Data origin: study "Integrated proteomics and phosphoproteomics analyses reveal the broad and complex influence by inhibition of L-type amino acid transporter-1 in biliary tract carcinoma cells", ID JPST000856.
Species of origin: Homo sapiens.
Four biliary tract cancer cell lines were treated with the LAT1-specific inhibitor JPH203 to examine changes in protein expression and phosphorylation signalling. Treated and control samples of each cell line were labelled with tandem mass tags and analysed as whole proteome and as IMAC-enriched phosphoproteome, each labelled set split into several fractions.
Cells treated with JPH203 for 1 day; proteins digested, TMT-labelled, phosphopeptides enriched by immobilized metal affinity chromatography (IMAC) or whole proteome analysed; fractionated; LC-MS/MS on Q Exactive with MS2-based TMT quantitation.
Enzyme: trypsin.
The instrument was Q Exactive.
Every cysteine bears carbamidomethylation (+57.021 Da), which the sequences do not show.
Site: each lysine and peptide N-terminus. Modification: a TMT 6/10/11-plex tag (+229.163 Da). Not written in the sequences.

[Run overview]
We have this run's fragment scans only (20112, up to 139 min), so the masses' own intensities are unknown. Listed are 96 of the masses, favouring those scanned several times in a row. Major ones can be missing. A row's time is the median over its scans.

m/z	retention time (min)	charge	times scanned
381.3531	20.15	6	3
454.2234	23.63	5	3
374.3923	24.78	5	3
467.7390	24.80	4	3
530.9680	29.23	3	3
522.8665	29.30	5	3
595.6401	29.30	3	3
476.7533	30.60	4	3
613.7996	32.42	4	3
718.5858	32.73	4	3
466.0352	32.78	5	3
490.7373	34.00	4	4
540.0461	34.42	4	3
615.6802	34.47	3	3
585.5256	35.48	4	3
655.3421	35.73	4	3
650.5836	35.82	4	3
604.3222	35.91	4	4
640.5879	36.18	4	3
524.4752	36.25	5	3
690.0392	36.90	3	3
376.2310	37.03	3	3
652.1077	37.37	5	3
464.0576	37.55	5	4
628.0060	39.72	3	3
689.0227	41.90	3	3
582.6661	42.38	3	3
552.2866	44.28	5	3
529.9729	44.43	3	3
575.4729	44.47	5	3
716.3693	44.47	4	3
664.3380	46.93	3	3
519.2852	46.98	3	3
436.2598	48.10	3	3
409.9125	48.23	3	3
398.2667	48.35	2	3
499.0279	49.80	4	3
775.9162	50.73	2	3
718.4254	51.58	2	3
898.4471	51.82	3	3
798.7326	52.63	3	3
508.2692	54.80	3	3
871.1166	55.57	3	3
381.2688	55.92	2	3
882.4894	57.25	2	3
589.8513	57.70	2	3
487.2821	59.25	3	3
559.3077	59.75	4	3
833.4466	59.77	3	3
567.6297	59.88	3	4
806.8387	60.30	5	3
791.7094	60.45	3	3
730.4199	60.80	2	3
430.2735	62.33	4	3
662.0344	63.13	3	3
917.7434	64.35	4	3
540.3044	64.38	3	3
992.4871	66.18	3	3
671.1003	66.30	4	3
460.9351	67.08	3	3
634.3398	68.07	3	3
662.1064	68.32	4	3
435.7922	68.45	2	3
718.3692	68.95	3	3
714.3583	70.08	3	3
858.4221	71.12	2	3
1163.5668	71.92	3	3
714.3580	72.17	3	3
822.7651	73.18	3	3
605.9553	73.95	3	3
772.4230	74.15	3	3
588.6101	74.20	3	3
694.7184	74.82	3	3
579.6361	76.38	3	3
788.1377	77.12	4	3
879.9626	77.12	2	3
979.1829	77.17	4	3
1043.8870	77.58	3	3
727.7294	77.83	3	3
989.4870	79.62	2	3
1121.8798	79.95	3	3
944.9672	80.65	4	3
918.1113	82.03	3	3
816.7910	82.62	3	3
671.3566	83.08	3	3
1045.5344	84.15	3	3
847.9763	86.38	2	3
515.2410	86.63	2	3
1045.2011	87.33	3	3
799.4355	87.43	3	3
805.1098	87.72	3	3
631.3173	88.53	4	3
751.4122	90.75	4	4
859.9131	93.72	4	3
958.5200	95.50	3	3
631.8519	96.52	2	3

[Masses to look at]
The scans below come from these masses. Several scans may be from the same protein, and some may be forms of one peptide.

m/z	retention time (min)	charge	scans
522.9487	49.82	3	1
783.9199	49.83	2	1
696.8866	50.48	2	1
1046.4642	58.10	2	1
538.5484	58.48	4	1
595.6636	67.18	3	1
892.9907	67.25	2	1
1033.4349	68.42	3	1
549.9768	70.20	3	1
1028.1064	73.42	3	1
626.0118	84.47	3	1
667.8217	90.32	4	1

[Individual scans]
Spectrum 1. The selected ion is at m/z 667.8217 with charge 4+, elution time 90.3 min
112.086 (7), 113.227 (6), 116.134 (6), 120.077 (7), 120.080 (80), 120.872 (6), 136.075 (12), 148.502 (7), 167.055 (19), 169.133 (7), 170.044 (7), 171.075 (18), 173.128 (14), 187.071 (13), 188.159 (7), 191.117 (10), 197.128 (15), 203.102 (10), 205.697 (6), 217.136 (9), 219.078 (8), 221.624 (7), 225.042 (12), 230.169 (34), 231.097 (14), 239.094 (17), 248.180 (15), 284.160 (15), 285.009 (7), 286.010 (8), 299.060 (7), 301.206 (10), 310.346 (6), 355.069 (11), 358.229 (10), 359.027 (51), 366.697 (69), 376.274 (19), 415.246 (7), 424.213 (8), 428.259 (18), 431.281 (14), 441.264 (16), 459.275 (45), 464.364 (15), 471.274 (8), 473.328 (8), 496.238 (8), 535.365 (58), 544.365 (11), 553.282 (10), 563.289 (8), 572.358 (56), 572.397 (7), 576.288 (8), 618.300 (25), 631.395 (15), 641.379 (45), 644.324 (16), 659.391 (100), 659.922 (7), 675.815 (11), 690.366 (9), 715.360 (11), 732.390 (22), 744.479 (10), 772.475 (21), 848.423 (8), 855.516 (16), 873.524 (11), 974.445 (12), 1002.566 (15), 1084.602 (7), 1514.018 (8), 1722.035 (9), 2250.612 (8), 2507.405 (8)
Rank 1: AGTLSITEFADMLS(ph)GN(deam)AGGFRSR, probability 90%
Protein: Plectin (PLEC, Q15149)
Peak identities: 112.086 R-NH3 immonium, 120.080 F immonium, 187.071 int AD, 203.102 int TE-CO, 230.169 whole tag, 231.097 int TE, 301.206 b1, 358.229 b2, 366.697 y7-H2O^2, 424.213 y8-H2O^2, 431.281 a3, 441.264 b3-H2O, 459.275 b3, 496.238 y10-H3PO4^2, 544.365 a4, 572.358 b4, 618.300 y12-H3PO4^2, 631.395 a5, 641.379 b5-H2O, 659.391 b5, 675.815 y13-H3PO4^2, 732.390 y7-H2O, 744.479 a6, 772.475 b6, 855.516 b7-H2O, 873.524 b7, 1002.566 b8

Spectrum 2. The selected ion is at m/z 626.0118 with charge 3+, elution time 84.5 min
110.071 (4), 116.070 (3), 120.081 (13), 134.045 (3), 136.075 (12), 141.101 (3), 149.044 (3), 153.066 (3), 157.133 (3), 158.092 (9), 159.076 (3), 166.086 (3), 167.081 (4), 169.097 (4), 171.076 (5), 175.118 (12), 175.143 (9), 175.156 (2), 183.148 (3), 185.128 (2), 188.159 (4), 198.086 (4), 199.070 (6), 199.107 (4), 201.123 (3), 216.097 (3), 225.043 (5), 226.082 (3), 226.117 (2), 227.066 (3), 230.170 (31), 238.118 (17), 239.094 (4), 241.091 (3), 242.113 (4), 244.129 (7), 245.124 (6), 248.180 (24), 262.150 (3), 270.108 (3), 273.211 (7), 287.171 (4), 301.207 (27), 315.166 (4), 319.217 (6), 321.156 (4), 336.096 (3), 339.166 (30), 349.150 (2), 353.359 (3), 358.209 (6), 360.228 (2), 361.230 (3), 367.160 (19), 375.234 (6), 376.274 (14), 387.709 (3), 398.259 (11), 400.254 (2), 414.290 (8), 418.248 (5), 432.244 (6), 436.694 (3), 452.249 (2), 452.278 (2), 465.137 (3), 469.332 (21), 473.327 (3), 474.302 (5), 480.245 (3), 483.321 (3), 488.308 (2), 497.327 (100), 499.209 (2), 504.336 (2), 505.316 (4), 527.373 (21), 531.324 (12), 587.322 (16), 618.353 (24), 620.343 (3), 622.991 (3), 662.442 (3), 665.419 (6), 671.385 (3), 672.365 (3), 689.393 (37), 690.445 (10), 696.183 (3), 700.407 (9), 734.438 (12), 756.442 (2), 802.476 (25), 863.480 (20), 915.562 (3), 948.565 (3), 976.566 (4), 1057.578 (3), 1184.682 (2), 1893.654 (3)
Rank 1: APVPAS(ph)ELLASGVLSR, probability 99%
Protein: Plectin (PLEC, Q15149)
Peak identities: 141.101 int PA-CO, 157.133 int LA-CO, 158.092 y1-NH3, 159.076 int AS, 169.097 int PA, 175.118 y1, 185.128 int LA, 198.086 int ASG-H2O, 201.123 int LS, 216.097 int ASG, 226.117 int SGV-H2O, 230.170 whole tag, 244.129 int SGV, 245.124 y2-NH3, 262.150 y2, 273.211 a1, 301.207 b1, 315.166 int ASGV, 336.096 int PAS(ph), 358.209 y3-NH3, 375.234 y3, 398.259 b2, 465.137 int PAS(ph)E, 469.332 a3, 474.302 y4, 497.327 b3, 531.324 y5, 618.353 y6, 665.419 b5, 671.385 y7-H2O, 672.365 y7-NH3, 689.393 y7, 734.438 b6-H3PO4, 802.476 y8, 863.480 b7-H3PO4, 915.562 y9, 976.566 b8-H3PO4

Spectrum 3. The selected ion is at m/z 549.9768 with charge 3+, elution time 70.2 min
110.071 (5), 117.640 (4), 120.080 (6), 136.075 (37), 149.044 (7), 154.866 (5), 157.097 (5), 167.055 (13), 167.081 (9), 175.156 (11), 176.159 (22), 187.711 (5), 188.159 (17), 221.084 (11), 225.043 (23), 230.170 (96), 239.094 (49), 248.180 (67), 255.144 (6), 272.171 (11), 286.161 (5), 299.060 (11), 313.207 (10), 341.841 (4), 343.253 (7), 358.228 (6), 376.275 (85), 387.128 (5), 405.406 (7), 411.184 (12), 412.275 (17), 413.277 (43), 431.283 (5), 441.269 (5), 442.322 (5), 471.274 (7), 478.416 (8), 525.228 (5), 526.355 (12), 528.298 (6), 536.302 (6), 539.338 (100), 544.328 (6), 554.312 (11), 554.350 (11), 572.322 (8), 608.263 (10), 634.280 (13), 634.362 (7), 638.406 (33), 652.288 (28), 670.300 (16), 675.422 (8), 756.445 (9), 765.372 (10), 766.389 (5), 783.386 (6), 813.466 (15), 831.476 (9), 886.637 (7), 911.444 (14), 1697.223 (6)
Rank 1: T(ph)GTTIAGVVYK, probability 90% or TGT(ph)TIAGVVYK, probability 10%
These differ only in where the modification sits.
Protein: Proteasome subunit beta type-7 (PSMB7, Q99436)
Peak identities for the first candidate: 136.075 Y immonium, 230.170 whole tag, 376.275 y1, 411.184 b1, 471.274 b3-H3PO4, 539.338 y2, 572.322 b4-H3PO4, 638.406 y3, 652.288 b4-H2O, 670.300 b4, 756.445 b6-H3PO4, 765.372 b5-H2O, 783.386 b5, 813.466 b7-H3PO4, 911.444 b7

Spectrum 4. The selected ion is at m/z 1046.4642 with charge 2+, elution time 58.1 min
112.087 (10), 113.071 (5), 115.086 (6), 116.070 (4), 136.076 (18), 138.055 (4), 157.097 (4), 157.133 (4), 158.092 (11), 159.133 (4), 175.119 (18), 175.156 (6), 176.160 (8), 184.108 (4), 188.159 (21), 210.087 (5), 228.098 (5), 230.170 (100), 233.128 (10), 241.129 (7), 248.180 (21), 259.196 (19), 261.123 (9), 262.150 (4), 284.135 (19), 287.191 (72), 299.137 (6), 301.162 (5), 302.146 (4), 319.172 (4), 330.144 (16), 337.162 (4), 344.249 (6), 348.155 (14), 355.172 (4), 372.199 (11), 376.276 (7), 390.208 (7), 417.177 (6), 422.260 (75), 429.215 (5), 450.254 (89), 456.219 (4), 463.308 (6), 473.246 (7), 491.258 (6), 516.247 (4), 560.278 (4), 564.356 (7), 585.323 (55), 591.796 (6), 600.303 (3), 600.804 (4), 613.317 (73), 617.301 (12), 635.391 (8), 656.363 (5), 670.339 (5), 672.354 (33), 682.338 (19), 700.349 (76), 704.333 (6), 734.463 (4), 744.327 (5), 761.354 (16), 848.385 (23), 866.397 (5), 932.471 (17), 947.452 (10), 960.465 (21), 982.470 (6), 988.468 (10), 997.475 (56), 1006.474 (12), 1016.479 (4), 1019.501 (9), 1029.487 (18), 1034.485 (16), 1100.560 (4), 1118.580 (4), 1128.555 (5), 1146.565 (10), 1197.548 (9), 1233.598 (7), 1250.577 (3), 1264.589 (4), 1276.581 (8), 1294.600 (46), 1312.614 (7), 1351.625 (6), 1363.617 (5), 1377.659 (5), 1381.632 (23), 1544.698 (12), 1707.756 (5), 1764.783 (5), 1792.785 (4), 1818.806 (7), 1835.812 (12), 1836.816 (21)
Rank 1: GYYSPYSVSGSGS(ph)TAGSR, probability 95%
Protein: Plectin (PLEC, Q15149)
Peak identities: 112.087 R-NH3 immonium, 136.076 Y immonium, 158.092 y1-NH3, 175.119 y1, 230.170 whole tag, 233.128 int PY-CO, 259.196 a1, 261.123 int PY, 262.150 y2, 287.191 b1, 301.162 y3-H2O, 302.146 y3-NH3, 319.172 y3, 330.144 int YSP-H2O, 348.155 int YSP, 372.199 y4-H2O, 390.208 y4, 422.260 a2, 450.254 b2, 473.246 y5-H2O, 491.258 y5, 560.278 y6-H3PO4, 585.323 a3, 613.317 b3, 617.301 y7-H3PO4, 672.354 a4, 682.338 b4-H2O, 700.349 b4, 704.333 y8-H3PO4, 761.354 y9-H3PO4, 848.385 y10-H3PO4, 932.471 a6, 947.452 y11-H3PO4, 960.465 b6, 997.475 parent-H3PO4^2, 1029.487 b7-H2O, 1034.485 y12-H3PO4, 1128.555 b8-H2O, 1146.565 b8, 1197.548 y13-H3PO4, 1233.598 b9, 1294.600 y14-H3PO4, 1377.659 b11, 1381.632 y15-H3PO4, 1544.698 y16-H3PO4, 1707.756 y17-H3PO4

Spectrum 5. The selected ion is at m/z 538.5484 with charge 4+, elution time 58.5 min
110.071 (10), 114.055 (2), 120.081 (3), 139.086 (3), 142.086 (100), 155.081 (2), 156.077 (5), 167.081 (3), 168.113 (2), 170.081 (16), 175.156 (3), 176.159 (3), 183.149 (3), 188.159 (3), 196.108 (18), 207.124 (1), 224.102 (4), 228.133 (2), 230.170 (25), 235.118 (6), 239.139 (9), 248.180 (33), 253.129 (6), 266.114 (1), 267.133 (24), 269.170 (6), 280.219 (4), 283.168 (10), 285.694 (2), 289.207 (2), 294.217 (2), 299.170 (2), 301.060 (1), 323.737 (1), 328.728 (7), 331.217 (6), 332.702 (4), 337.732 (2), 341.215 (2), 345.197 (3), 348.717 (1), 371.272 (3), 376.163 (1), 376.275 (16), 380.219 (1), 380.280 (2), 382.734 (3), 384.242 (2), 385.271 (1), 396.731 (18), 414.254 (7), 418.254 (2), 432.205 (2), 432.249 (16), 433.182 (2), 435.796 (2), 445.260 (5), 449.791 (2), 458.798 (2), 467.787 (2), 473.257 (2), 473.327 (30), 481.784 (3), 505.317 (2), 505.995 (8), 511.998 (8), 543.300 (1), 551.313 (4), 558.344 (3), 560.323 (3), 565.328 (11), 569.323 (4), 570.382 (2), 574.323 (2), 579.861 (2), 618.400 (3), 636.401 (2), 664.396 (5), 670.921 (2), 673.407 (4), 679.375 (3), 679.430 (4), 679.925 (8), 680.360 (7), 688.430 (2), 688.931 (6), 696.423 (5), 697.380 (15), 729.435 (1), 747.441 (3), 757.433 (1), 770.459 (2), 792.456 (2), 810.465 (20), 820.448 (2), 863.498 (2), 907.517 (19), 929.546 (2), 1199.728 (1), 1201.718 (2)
Rank 1: TPHVQAVQGPLGS(ph)PPK, probability 99%
Protein: Plectin (PLEC, Q15149)
Peak identities: 110.071 H immonium, 230.170 whole tag, 283.168 b3^2, 285.694 y3^2, 299.170 int VQA, 331.217 b1, 332.702 b4^2, 348.717 y5-H3PO4^2, 376.275 y1, 396.731 b5^2, 432.249 b6^2, 473.327 y2, 481.784 b7^2, 565.328 b3, 570.382 y3, 574.323 b9^2, 636.401 a4, 664.396 b4, 680.360 y11^2, 696.423 y5-H3PO4, 792.456 b5, 863.498 b6

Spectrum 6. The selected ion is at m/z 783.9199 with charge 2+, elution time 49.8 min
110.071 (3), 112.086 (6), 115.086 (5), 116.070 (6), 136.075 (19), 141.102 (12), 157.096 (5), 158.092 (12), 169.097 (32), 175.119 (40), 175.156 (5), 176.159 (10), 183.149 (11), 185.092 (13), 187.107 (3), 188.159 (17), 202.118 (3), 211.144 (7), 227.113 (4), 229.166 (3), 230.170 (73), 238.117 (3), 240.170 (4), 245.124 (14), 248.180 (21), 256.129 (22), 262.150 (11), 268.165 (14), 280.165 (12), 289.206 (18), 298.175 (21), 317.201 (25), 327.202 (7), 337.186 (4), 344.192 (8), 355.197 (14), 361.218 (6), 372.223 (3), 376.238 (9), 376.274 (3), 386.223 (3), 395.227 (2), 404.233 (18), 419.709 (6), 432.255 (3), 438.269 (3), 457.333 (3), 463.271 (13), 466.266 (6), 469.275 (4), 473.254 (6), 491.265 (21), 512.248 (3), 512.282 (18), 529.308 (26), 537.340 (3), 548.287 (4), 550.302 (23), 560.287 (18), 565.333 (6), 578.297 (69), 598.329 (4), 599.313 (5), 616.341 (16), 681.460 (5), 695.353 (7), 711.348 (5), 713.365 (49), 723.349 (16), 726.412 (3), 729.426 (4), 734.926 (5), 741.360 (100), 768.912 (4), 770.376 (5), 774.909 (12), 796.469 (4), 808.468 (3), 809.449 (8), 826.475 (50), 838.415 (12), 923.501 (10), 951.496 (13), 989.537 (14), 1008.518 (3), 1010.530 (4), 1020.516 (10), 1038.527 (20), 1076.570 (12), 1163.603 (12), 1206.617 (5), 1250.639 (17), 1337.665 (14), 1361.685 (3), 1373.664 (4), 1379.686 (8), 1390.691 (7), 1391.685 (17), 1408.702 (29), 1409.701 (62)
Rank 1: SSSSYPISPAVSR, probability 99%
Protein: Plectin (PLEC, Q15149)
Peak identities: 112.086 R-NH3 immonium, 136.075 Y immonium, 141.102 int PA-CO, 157.096 int SP-CO, 158.092 y1-NH3, 169.097 int PA, 175.119 y1, 183.149 int PI-CO, 185.092 int SP, 187.107 int VS, 211.144 int PI, 230.170 whole tag, 238.117 int SPA-H2O, 245.124 y2-NH3, 256.129 int SPA, 262.150 y2, 268.165 int PAV, 280.165 int PIS-H2O, 289.206 a1, 298.175 int PIS, 317.201 b1, 344.192 y3-NH3, 355.197 int SPAV, 361.218 y3, 376.238 a2, 386.223 b2-H2O, 395.227 int PISP, 404.233 b2, 432.255 y4, 463.271 a3, 466.266 int PISPA, 473.254 b3-H2O, 491.265 b3, 512.282 y5-NH3, 529.308 y5, 550.302 a4, 560.287 b4-H2O, 565.333 int PISPAV, 578.297 b4, 598.329 y6-H2O, 599.313 y6-NH3, 616.341 y6, 713.365 a5, 723.349 b5-H2O, 729.426 y7, 741.360 b5, 774.909 parent-H2O^2, 808.468 y8-H2O, 809.449 y8-NH3, 826.475 y8, 838.415 b6, 923.501 a7, 951.496 b7, 989.537 y9, 1010.530 a8, 1020.516 b8-H2O, 1038.527 b8, 1076.570 y10, 1163.603 y11, 1206.617 b10, 1250.639 y12

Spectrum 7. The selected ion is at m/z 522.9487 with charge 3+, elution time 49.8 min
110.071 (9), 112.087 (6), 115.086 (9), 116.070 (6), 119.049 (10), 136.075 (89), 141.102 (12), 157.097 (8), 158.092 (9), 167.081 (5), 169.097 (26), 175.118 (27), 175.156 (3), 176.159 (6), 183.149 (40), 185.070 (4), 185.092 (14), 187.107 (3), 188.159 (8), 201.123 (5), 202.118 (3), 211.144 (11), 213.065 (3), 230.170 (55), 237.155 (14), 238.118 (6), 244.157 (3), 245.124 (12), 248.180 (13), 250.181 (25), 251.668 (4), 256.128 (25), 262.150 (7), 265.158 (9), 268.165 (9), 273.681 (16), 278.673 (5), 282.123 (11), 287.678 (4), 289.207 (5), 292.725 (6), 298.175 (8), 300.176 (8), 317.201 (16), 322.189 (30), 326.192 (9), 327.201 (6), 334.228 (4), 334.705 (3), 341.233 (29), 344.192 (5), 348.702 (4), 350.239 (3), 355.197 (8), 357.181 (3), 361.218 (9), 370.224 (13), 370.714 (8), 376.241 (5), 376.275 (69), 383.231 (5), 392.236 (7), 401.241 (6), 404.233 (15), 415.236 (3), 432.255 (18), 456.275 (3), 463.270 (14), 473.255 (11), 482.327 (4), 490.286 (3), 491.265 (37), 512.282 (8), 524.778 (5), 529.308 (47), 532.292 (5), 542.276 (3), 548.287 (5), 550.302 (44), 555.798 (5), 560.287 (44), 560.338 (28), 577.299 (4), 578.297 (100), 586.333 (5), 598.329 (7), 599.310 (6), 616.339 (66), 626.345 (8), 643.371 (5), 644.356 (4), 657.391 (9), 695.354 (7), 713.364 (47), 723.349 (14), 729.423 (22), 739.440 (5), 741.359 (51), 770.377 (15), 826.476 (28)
The same neutral mass as scan 6, in a different charge state and at about the same time. The peaks in common include that scan's y1, y2, y3, y4, y5, y6, y7 and y8.
Rank 1: SSSSYPISPAVSR, probability 99%
Protein: Plectin (PLEC, Q15149)
Peak identities: 112.087 R-NH3 immonium, 136.075 Y immonium, 141.102 int PA-CO, 157.097 int SP-CO, 158.092 y1-NH3, 167.081 int SP-H2O, 169.097 int PA, 175.118 y1, 183.149 int PI-CO, 185.092 int SP, 187.107 int VS, 201.123 int IS, 211.144 int PI, 230.170 whole tag, 238.118 int SPA-H2O, 245.124 y2-NH3, 256.128 int SPA, 262.150 y2, 265.158 y5^2, 268.165 int PAV, 289.207 a1, 298.175 int PIS, 317.201 b1, 344.192 y3-NH3, 355.197 int SPAV, 361.218 y3, 376.241 a2, 404.233 b2, 432.255 y4, 463.270 a3, 473.255 b3-H2O, 491.265 b3, 512.282 y5-NH3, 529.308 y5, 550.302 a4, 560.287 b4-H2O, 578.297 b4, 598.329 y6-H2O, 599.310 y6-NH3, 616.339 y6, 713.364 a5, 723.349 b5-H2O, 729.423 y7, 741.359 b5, 826.476 y8

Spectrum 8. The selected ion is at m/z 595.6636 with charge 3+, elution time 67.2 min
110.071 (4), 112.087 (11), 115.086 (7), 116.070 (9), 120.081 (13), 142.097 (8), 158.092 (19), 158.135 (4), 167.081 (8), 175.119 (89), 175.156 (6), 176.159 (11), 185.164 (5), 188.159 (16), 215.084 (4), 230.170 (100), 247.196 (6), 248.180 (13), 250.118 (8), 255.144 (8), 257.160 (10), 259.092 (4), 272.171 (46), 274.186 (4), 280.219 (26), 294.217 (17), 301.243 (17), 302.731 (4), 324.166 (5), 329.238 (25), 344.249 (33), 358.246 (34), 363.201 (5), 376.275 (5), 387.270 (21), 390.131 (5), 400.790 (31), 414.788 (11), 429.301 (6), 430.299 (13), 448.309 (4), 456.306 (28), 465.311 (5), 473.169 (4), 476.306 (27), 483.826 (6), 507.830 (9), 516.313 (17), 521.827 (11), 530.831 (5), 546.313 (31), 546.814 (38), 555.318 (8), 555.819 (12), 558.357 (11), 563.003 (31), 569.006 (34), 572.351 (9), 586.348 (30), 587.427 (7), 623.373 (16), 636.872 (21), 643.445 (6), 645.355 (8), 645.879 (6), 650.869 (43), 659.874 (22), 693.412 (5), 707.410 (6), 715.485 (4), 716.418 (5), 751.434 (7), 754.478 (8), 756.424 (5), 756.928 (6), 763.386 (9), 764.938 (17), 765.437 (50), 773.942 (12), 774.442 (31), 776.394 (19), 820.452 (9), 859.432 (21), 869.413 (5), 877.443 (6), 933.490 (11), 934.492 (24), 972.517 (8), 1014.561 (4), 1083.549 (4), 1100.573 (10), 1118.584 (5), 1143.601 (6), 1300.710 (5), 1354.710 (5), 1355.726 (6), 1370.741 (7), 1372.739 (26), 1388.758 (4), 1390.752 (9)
Rank 1: KQIT(ph)MEELVR, probability 99%
Protein: Plectin (PLEC, Q15149)
Peak identities: 112.087 R-NH3 immonium, 158.092 y1-NH3, 175.119 y1, 230.170 whole tag, 257.160 y2-NH3, 274.186 y2, 294.217 b1^2, 358.246 b2^2, 387.270 y3, 390.131 int MEE, 414.788 b3^2, 456.306 b4-H3PO4^2, 516.313 y4, 521.827 b5-H3PO4^2, 563.003 parent-H3PO4^3, 586.348 b6-H3PO4^2, 587.427 b1, 645.355 y5, 650.869 b7-H3PO4^2, 707.410 b8-H3PO4^2, 715.485 b2, 776.394 y6, 859.432 y7-H3PO4, 972.517 y8-H3PO4, 1100.573 y9-H3PO4

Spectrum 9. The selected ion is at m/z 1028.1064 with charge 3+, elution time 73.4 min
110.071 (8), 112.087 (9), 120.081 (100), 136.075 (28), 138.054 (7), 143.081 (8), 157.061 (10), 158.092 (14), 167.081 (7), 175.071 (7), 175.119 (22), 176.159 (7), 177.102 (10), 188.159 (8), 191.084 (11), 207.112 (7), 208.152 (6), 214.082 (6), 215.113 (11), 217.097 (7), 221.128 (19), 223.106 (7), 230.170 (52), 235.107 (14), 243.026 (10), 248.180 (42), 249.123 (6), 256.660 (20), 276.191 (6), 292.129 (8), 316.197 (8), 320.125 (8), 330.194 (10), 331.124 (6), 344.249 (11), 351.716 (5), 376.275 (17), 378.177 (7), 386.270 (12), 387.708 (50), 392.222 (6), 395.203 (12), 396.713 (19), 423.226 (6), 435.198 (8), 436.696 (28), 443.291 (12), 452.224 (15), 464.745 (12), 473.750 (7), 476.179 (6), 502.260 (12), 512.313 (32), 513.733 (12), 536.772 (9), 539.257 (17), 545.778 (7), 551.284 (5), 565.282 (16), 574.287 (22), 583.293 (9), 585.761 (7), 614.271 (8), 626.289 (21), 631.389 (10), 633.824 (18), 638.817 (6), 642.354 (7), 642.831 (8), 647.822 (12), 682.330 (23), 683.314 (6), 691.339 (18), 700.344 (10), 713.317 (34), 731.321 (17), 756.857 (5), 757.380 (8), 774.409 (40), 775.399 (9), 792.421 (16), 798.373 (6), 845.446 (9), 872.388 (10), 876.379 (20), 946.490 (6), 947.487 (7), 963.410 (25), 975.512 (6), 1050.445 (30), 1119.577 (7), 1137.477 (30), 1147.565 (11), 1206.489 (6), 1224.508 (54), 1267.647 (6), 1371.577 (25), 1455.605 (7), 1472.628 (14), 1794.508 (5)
Rank 1: RGS(ph)FDATGSGFSMTFSSSSYSSSGYGR, probability 99%
Protein: Plectin (PLEC, Q15149)
Peak identities: 112.087 R-NH3 immonium, 120.081 F immonium, 136.075 Y immonium, 157.061 int SS-H2O, 158.092 y1-NH3, 175.071 int SS, 175.119 y1, 207.112 int FS-CO, 215.113 y2-NH3, 217.097 int FS-H2O, 221.128 int TF-CO, 230.170 whole tag, 235.107 int FS, 249.123 int TF, 256.660 b3-H3PO4^2, 292.129 int SGF, 320.125 int SMT, 330.194 b4-H3PO4^2, 378.177 y3-NH3, 386.270 b1, 387.708 b5-H3PO4^2, 395.203 y3, 423.226 b6-H3PO4^2, 435.198 y4-NH3, 436.696 b5^2, 443.291 b2, 452.224 y4, 473.750 b7-H3PO4^2, 502.260 b8-H3PO4^2, 512.313 b3-H3PO4, 513.733 b7-H2O^2, 539.257 y5, 545.778 b9-H3PO4^2, 574.287 b10-H3PO4^2, 585.761 b9-H2O^2, 614.271 b10-H2O^2, 626.289 y6, 647.822 b11-H3PO4^2, 691.339 b12-H3PO4^2, 713.317 y7, 731.321 b12-H2O^2, 756.857 b13-H3PO4^2, 774.409 b5-H3PO4, 845.446 b6-H3PO4, 872.388 b5, 876.379 y8, 946.490 b7-H3PO4, 947.487 b7-H3PO4 13C, 963.410 y9, 1050.445 y10, 1137.477 y11, 1147.565 b10-H3PO4, 1206.489 y12-H2O, 1224.508 y12, 1371.577 y13, 1455.605 y14-NH3, 1472.628 y14

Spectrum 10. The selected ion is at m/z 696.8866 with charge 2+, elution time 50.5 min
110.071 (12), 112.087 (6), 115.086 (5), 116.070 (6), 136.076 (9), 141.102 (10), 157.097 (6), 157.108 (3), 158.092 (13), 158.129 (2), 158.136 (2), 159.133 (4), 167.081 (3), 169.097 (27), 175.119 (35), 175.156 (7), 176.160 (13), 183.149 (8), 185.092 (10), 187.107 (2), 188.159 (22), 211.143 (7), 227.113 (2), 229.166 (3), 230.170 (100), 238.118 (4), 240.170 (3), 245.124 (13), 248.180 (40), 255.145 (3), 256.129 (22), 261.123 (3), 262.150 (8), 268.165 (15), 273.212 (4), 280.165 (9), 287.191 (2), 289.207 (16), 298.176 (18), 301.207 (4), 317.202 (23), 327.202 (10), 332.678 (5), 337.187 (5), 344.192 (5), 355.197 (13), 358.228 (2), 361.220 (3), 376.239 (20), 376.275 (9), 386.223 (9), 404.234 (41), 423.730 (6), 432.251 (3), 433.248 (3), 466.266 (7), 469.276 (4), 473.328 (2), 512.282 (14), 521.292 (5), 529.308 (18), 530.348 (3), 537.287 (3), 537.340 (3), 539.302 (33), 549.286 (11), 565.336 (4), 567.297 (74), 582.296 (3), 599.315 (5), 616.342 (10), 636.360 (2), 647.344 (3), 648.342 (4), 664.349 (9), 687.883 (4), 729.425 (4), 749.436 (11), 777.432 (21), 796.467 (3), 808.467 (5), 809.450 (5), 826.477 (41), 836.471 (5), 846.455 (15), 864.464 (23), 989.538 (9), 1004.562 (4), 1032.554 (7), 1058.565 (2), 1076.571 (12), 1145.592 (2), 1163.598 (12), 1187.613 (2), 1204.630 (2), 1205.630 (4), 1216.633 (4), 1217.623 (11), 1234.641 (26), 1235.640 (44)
Against scan 7, this peptide measures about 174.07 Da lighter. Shared peaks include that scan's y1, y2, y3, y4, y5, y6, y7 and y8. Moved by the same mass: that scan's b5 to 567.297 (b3 here).
Rank 1: SSYPISPAVSR, probability 99%
Protein: Plectin (PLEC, Q15149)
Peak identities: 112.087 R-NH3 immonium, 136.076 Y immonium, 141.102 int PA-CO, 157.097 int SP-CO, 157.108 y1-H2O, 158.092 y1-NH3, 167.081 int SP-H2O, 169.097 int PA, 175.119 y1, 183.149 int PI-CO, 185.092 int SP, 187.107 int VS, 211.143 int PI, 230.170 whole tag, 238.118 int SPA-H2O, 245.124 y2-NH3, 256.129 int SPA, 261.123 int YP, 262.150 y2, 268.165 int PAV, 280.165 int PIS-H2O, 289.207 a1, 298.176 int PIS, 317.202 b1, 344.192 y3-NH3, 355.197 int SPAV, 361.220 y3, 376.239 a2, 386.223 b2-H2O, 404.234 b2, 432.251 y4, 466.266 int PISPA, 512.282 y5-NH3, 529.308 y5, 539.302 a3, 549.286 b3-H2O, 565.336 int PISPAV, 567.297 b3, 599.315 y6-NH3, 616.342 y6, 664.349 b4, 687.883 parent-H2O^2, 729.425 y7, 749.436 a5, 777.432 b5, 808.467 y8-H2O, 809.450 y8-NH3, 826.477 y8, 836.471 a6, 846.455 b6-H2O, 864.464 b6, 989.538 y9, 1004.562 a8, 1032.554 b8, 1058.565 y10-H2O, 1076.571 y10

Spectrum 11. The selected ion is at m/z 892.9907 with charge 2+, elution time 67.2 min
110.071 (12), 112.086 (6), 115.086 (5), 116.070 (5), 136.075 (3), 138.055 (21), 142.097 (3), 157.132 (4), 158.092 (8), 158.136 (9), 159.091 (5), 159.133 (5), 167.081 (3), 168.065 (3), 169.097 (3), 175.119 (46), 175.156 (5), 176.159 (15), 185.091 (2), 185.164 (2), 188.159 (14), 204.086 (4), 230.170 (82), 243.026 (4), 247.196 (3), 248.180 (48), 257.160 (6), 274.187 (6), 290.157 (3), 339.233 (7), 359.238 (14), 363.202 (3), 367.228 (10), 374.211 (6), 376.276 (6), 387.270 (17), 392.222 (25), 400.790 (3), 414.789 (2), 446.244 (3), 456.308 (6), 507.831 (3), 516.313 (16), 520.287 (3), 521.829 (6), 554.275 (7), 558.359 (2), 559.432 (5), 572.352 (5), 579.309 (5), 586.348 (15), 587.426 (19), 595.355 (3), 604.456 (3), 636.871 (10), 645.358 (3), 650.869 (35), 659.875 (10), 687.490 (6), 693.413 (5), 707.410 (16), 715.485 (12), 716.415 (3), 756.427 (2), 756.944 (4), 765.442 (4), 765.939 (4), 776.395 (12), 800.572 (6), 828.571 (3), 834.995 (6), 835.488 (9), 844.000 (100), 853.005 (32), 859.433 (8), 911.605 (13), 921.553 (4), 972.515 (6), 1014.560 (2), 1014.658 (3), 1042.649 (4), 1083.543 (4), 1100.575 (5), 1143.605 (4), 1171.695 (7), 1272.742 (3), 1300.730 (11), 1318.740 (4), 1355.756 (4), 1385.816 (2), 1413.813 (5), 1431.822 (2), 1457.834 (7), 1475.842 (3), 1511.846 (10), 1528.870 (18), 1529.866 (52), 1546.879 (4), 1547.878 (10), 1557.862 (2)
The same neutral mass as scan 8, at another charge and at about the same time. Shared peaks include that scan's b1, b2, y1, y2, y3, y4, y5 and y6.
Rank 1: KQIT(ph)MEELVR, probability 99%
Protein: Plectin (PLEC, Q15149)
Peak identities: 112.086 R-NH3 immonium, 158.092 y1-NH3, 175.119 y1, 230.170 whole tag, 257.160 y2-NH3, 274.187 y2, 387.270 y3, 516.313 y4, 521.829 b5-H3PO4^2, 559.432 a1, 586.348 b6-H3PO4^2, 587.426 b1, 645.358 y5, 650.869 b7-H3PO4^2, 687.490 a2, 707.410 b8-H3PO4^2, 715.485 b2, 756.944 b9-H3PO4^2, 776.395 y6, 800.572 a3, 828.571 b3, 844.000 parent-H3PO4^2, 859.433 y7-H3PO4, 911.605 b4-H3PO4, 972.515 y8-H3PO4, 1042.649 b5-H3PO4, 1100.575 y9-H3PO4, 1171.695 b6-H3PO4, 1300.730 b7-H3PO4, 1413.813 b8-H3PO4

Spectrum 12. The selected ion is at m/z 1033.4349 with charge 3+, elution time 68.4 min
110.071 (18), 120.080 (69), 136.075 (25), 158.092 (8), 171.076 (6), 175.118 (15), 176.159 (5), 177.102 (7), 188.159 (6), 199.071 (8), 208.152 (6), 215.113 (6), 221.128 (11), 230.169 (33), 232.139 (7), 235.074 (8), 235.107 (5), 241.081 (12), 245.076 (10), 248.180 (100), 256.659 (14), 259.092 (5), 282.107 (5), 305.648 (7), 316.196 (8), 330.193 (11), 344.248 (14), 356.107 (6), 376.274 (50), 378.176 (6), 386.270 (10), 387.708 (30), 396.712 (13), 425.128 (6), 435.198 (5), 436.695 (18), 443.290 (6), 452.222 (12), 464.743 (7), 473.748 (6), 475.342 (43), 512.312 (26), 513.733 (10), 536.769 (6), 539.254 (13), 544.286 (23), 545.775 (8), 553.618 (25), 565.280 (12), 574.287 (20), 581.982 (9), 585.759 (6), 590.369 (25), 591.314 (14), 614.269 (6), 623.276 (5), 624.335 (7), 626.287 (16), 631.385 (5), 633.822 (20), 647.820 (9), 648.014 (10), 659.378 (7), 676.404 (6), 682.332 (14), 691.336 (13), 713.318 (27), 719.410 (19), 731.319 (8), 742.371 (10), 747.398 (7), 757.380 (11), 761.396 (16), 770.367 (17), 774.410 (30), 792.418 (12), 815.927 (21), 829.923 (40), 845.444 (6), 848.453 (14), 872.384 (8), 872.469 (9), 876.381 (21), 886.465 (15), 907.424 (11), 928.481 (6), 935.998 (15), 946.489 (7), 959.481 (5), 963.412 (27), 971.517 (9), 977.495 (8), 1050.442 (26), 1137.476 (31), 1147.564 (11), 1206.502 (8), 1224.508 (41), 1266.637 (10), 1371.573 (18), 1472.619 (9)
Compared with scan 9, the neutral mass is about 15.99 Da heavier. Shared peaks include that scan's y7, y8, y9, y10, y11, y12, y13 and y14.
Rank 1: RGS(ph)FDATGSGFSM(ox)TFSSSSYSSSGYGR, probability 99%
Protein: Plectin (PLEC, Q15149)
Peak identities: 120.080 F immonium, 136.075 Y immonium, 158.092 y1-NH3, 175.118 y1, 215.113 y2-NH3, 230.169 whole tag, 232.139 y2, 235.074 int SM(ox), 235.107 int FS, 256.659 b3-H3PO4^2, 305.648 b3^2, 330.193 b4-H3PO4^2, 378.176 y3-NH3, 386.270 b1, 387.708 b5-H3PO4^2, 435.198 y4-NH3, 436.695 b5^2, 443.290 b2, 452.222 y4, 473.748 b7-H3PO4^2, 512.312 b3-H3PO4, 513.733 b7-H2O^2, 539.254 y5, 545.775 b9-H3PO4^2, 574.287 b10-H3PO4^2, 585.759 b9-H2O^2, 614.269 b10-H2O^2, 623.276 b10^2, 626.287 y6, 647.820 b11-H3PO4^2, 659.378 b4-H3PO4, 691.336 b12-H3PO4^2, 713.318 y7, 731.319 b12-H2O^2, 774.410 b5-H3PO4, 845.444 b6-H3PO4, 872.384 b5, 876.381 y8, 946.489 b7-H3PO4, 963.412 y9, 1050.442 y10, 1137.476 y11, 1147.564 b10-H3PO4, 1206.502 y12-H2O, 1224.508 y12, 1371.573 y13, 1472.619 y14

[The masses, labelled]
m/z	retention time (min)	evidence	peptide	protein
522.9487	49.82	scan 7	SSSSYPISPAVSR	PLEC
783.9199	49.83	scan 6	SSSSYPISPAVSR	PLEC
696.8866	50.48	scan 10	SSYPISPAVSR	PLEC
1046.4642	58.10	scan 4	GYYSPYSVSGSGS(ph)TAGSR	PLEC
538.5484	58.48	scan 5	TPHVQAVQGPLGS(ph)PPK	PLEC
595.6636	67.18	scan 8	KQIT(ph)MEELVR	PLEC
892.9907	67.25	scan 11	KQIT(ph)MEELVR	PLEC
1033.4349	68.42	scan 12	RGS(ph)FDATGSGFSM(ox)TFSSSSYSSSGYGR	PLEC
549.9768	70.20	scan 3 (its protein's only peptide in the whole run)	T(ph)GTTIAGVVYK (site uncertain)	PSMB7 (rests on one peptide)
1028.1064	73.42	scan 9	RGS(ph)FDATGSGFSMTFSSSSYSSSGYGR	PLEC
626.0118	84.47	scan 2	APVPAS(ph)ELLASGVLSR	PLEC
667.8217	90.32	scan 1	AGTLSITEFADMLS(ph)GN(deam)AGGFRSR	PLEC

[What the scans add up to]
- Scans 1, 2, 4, 5, 6, 7, 8, 9, 10, 11 and 12: 8 peptides of Plectin (PLEC, Q15149). These scans cover residues 113-128, 3447-3462, 4027-4036, 4361-4383, 4389-4401, 4610-4627 and 4640-4666 of its 4684 residues.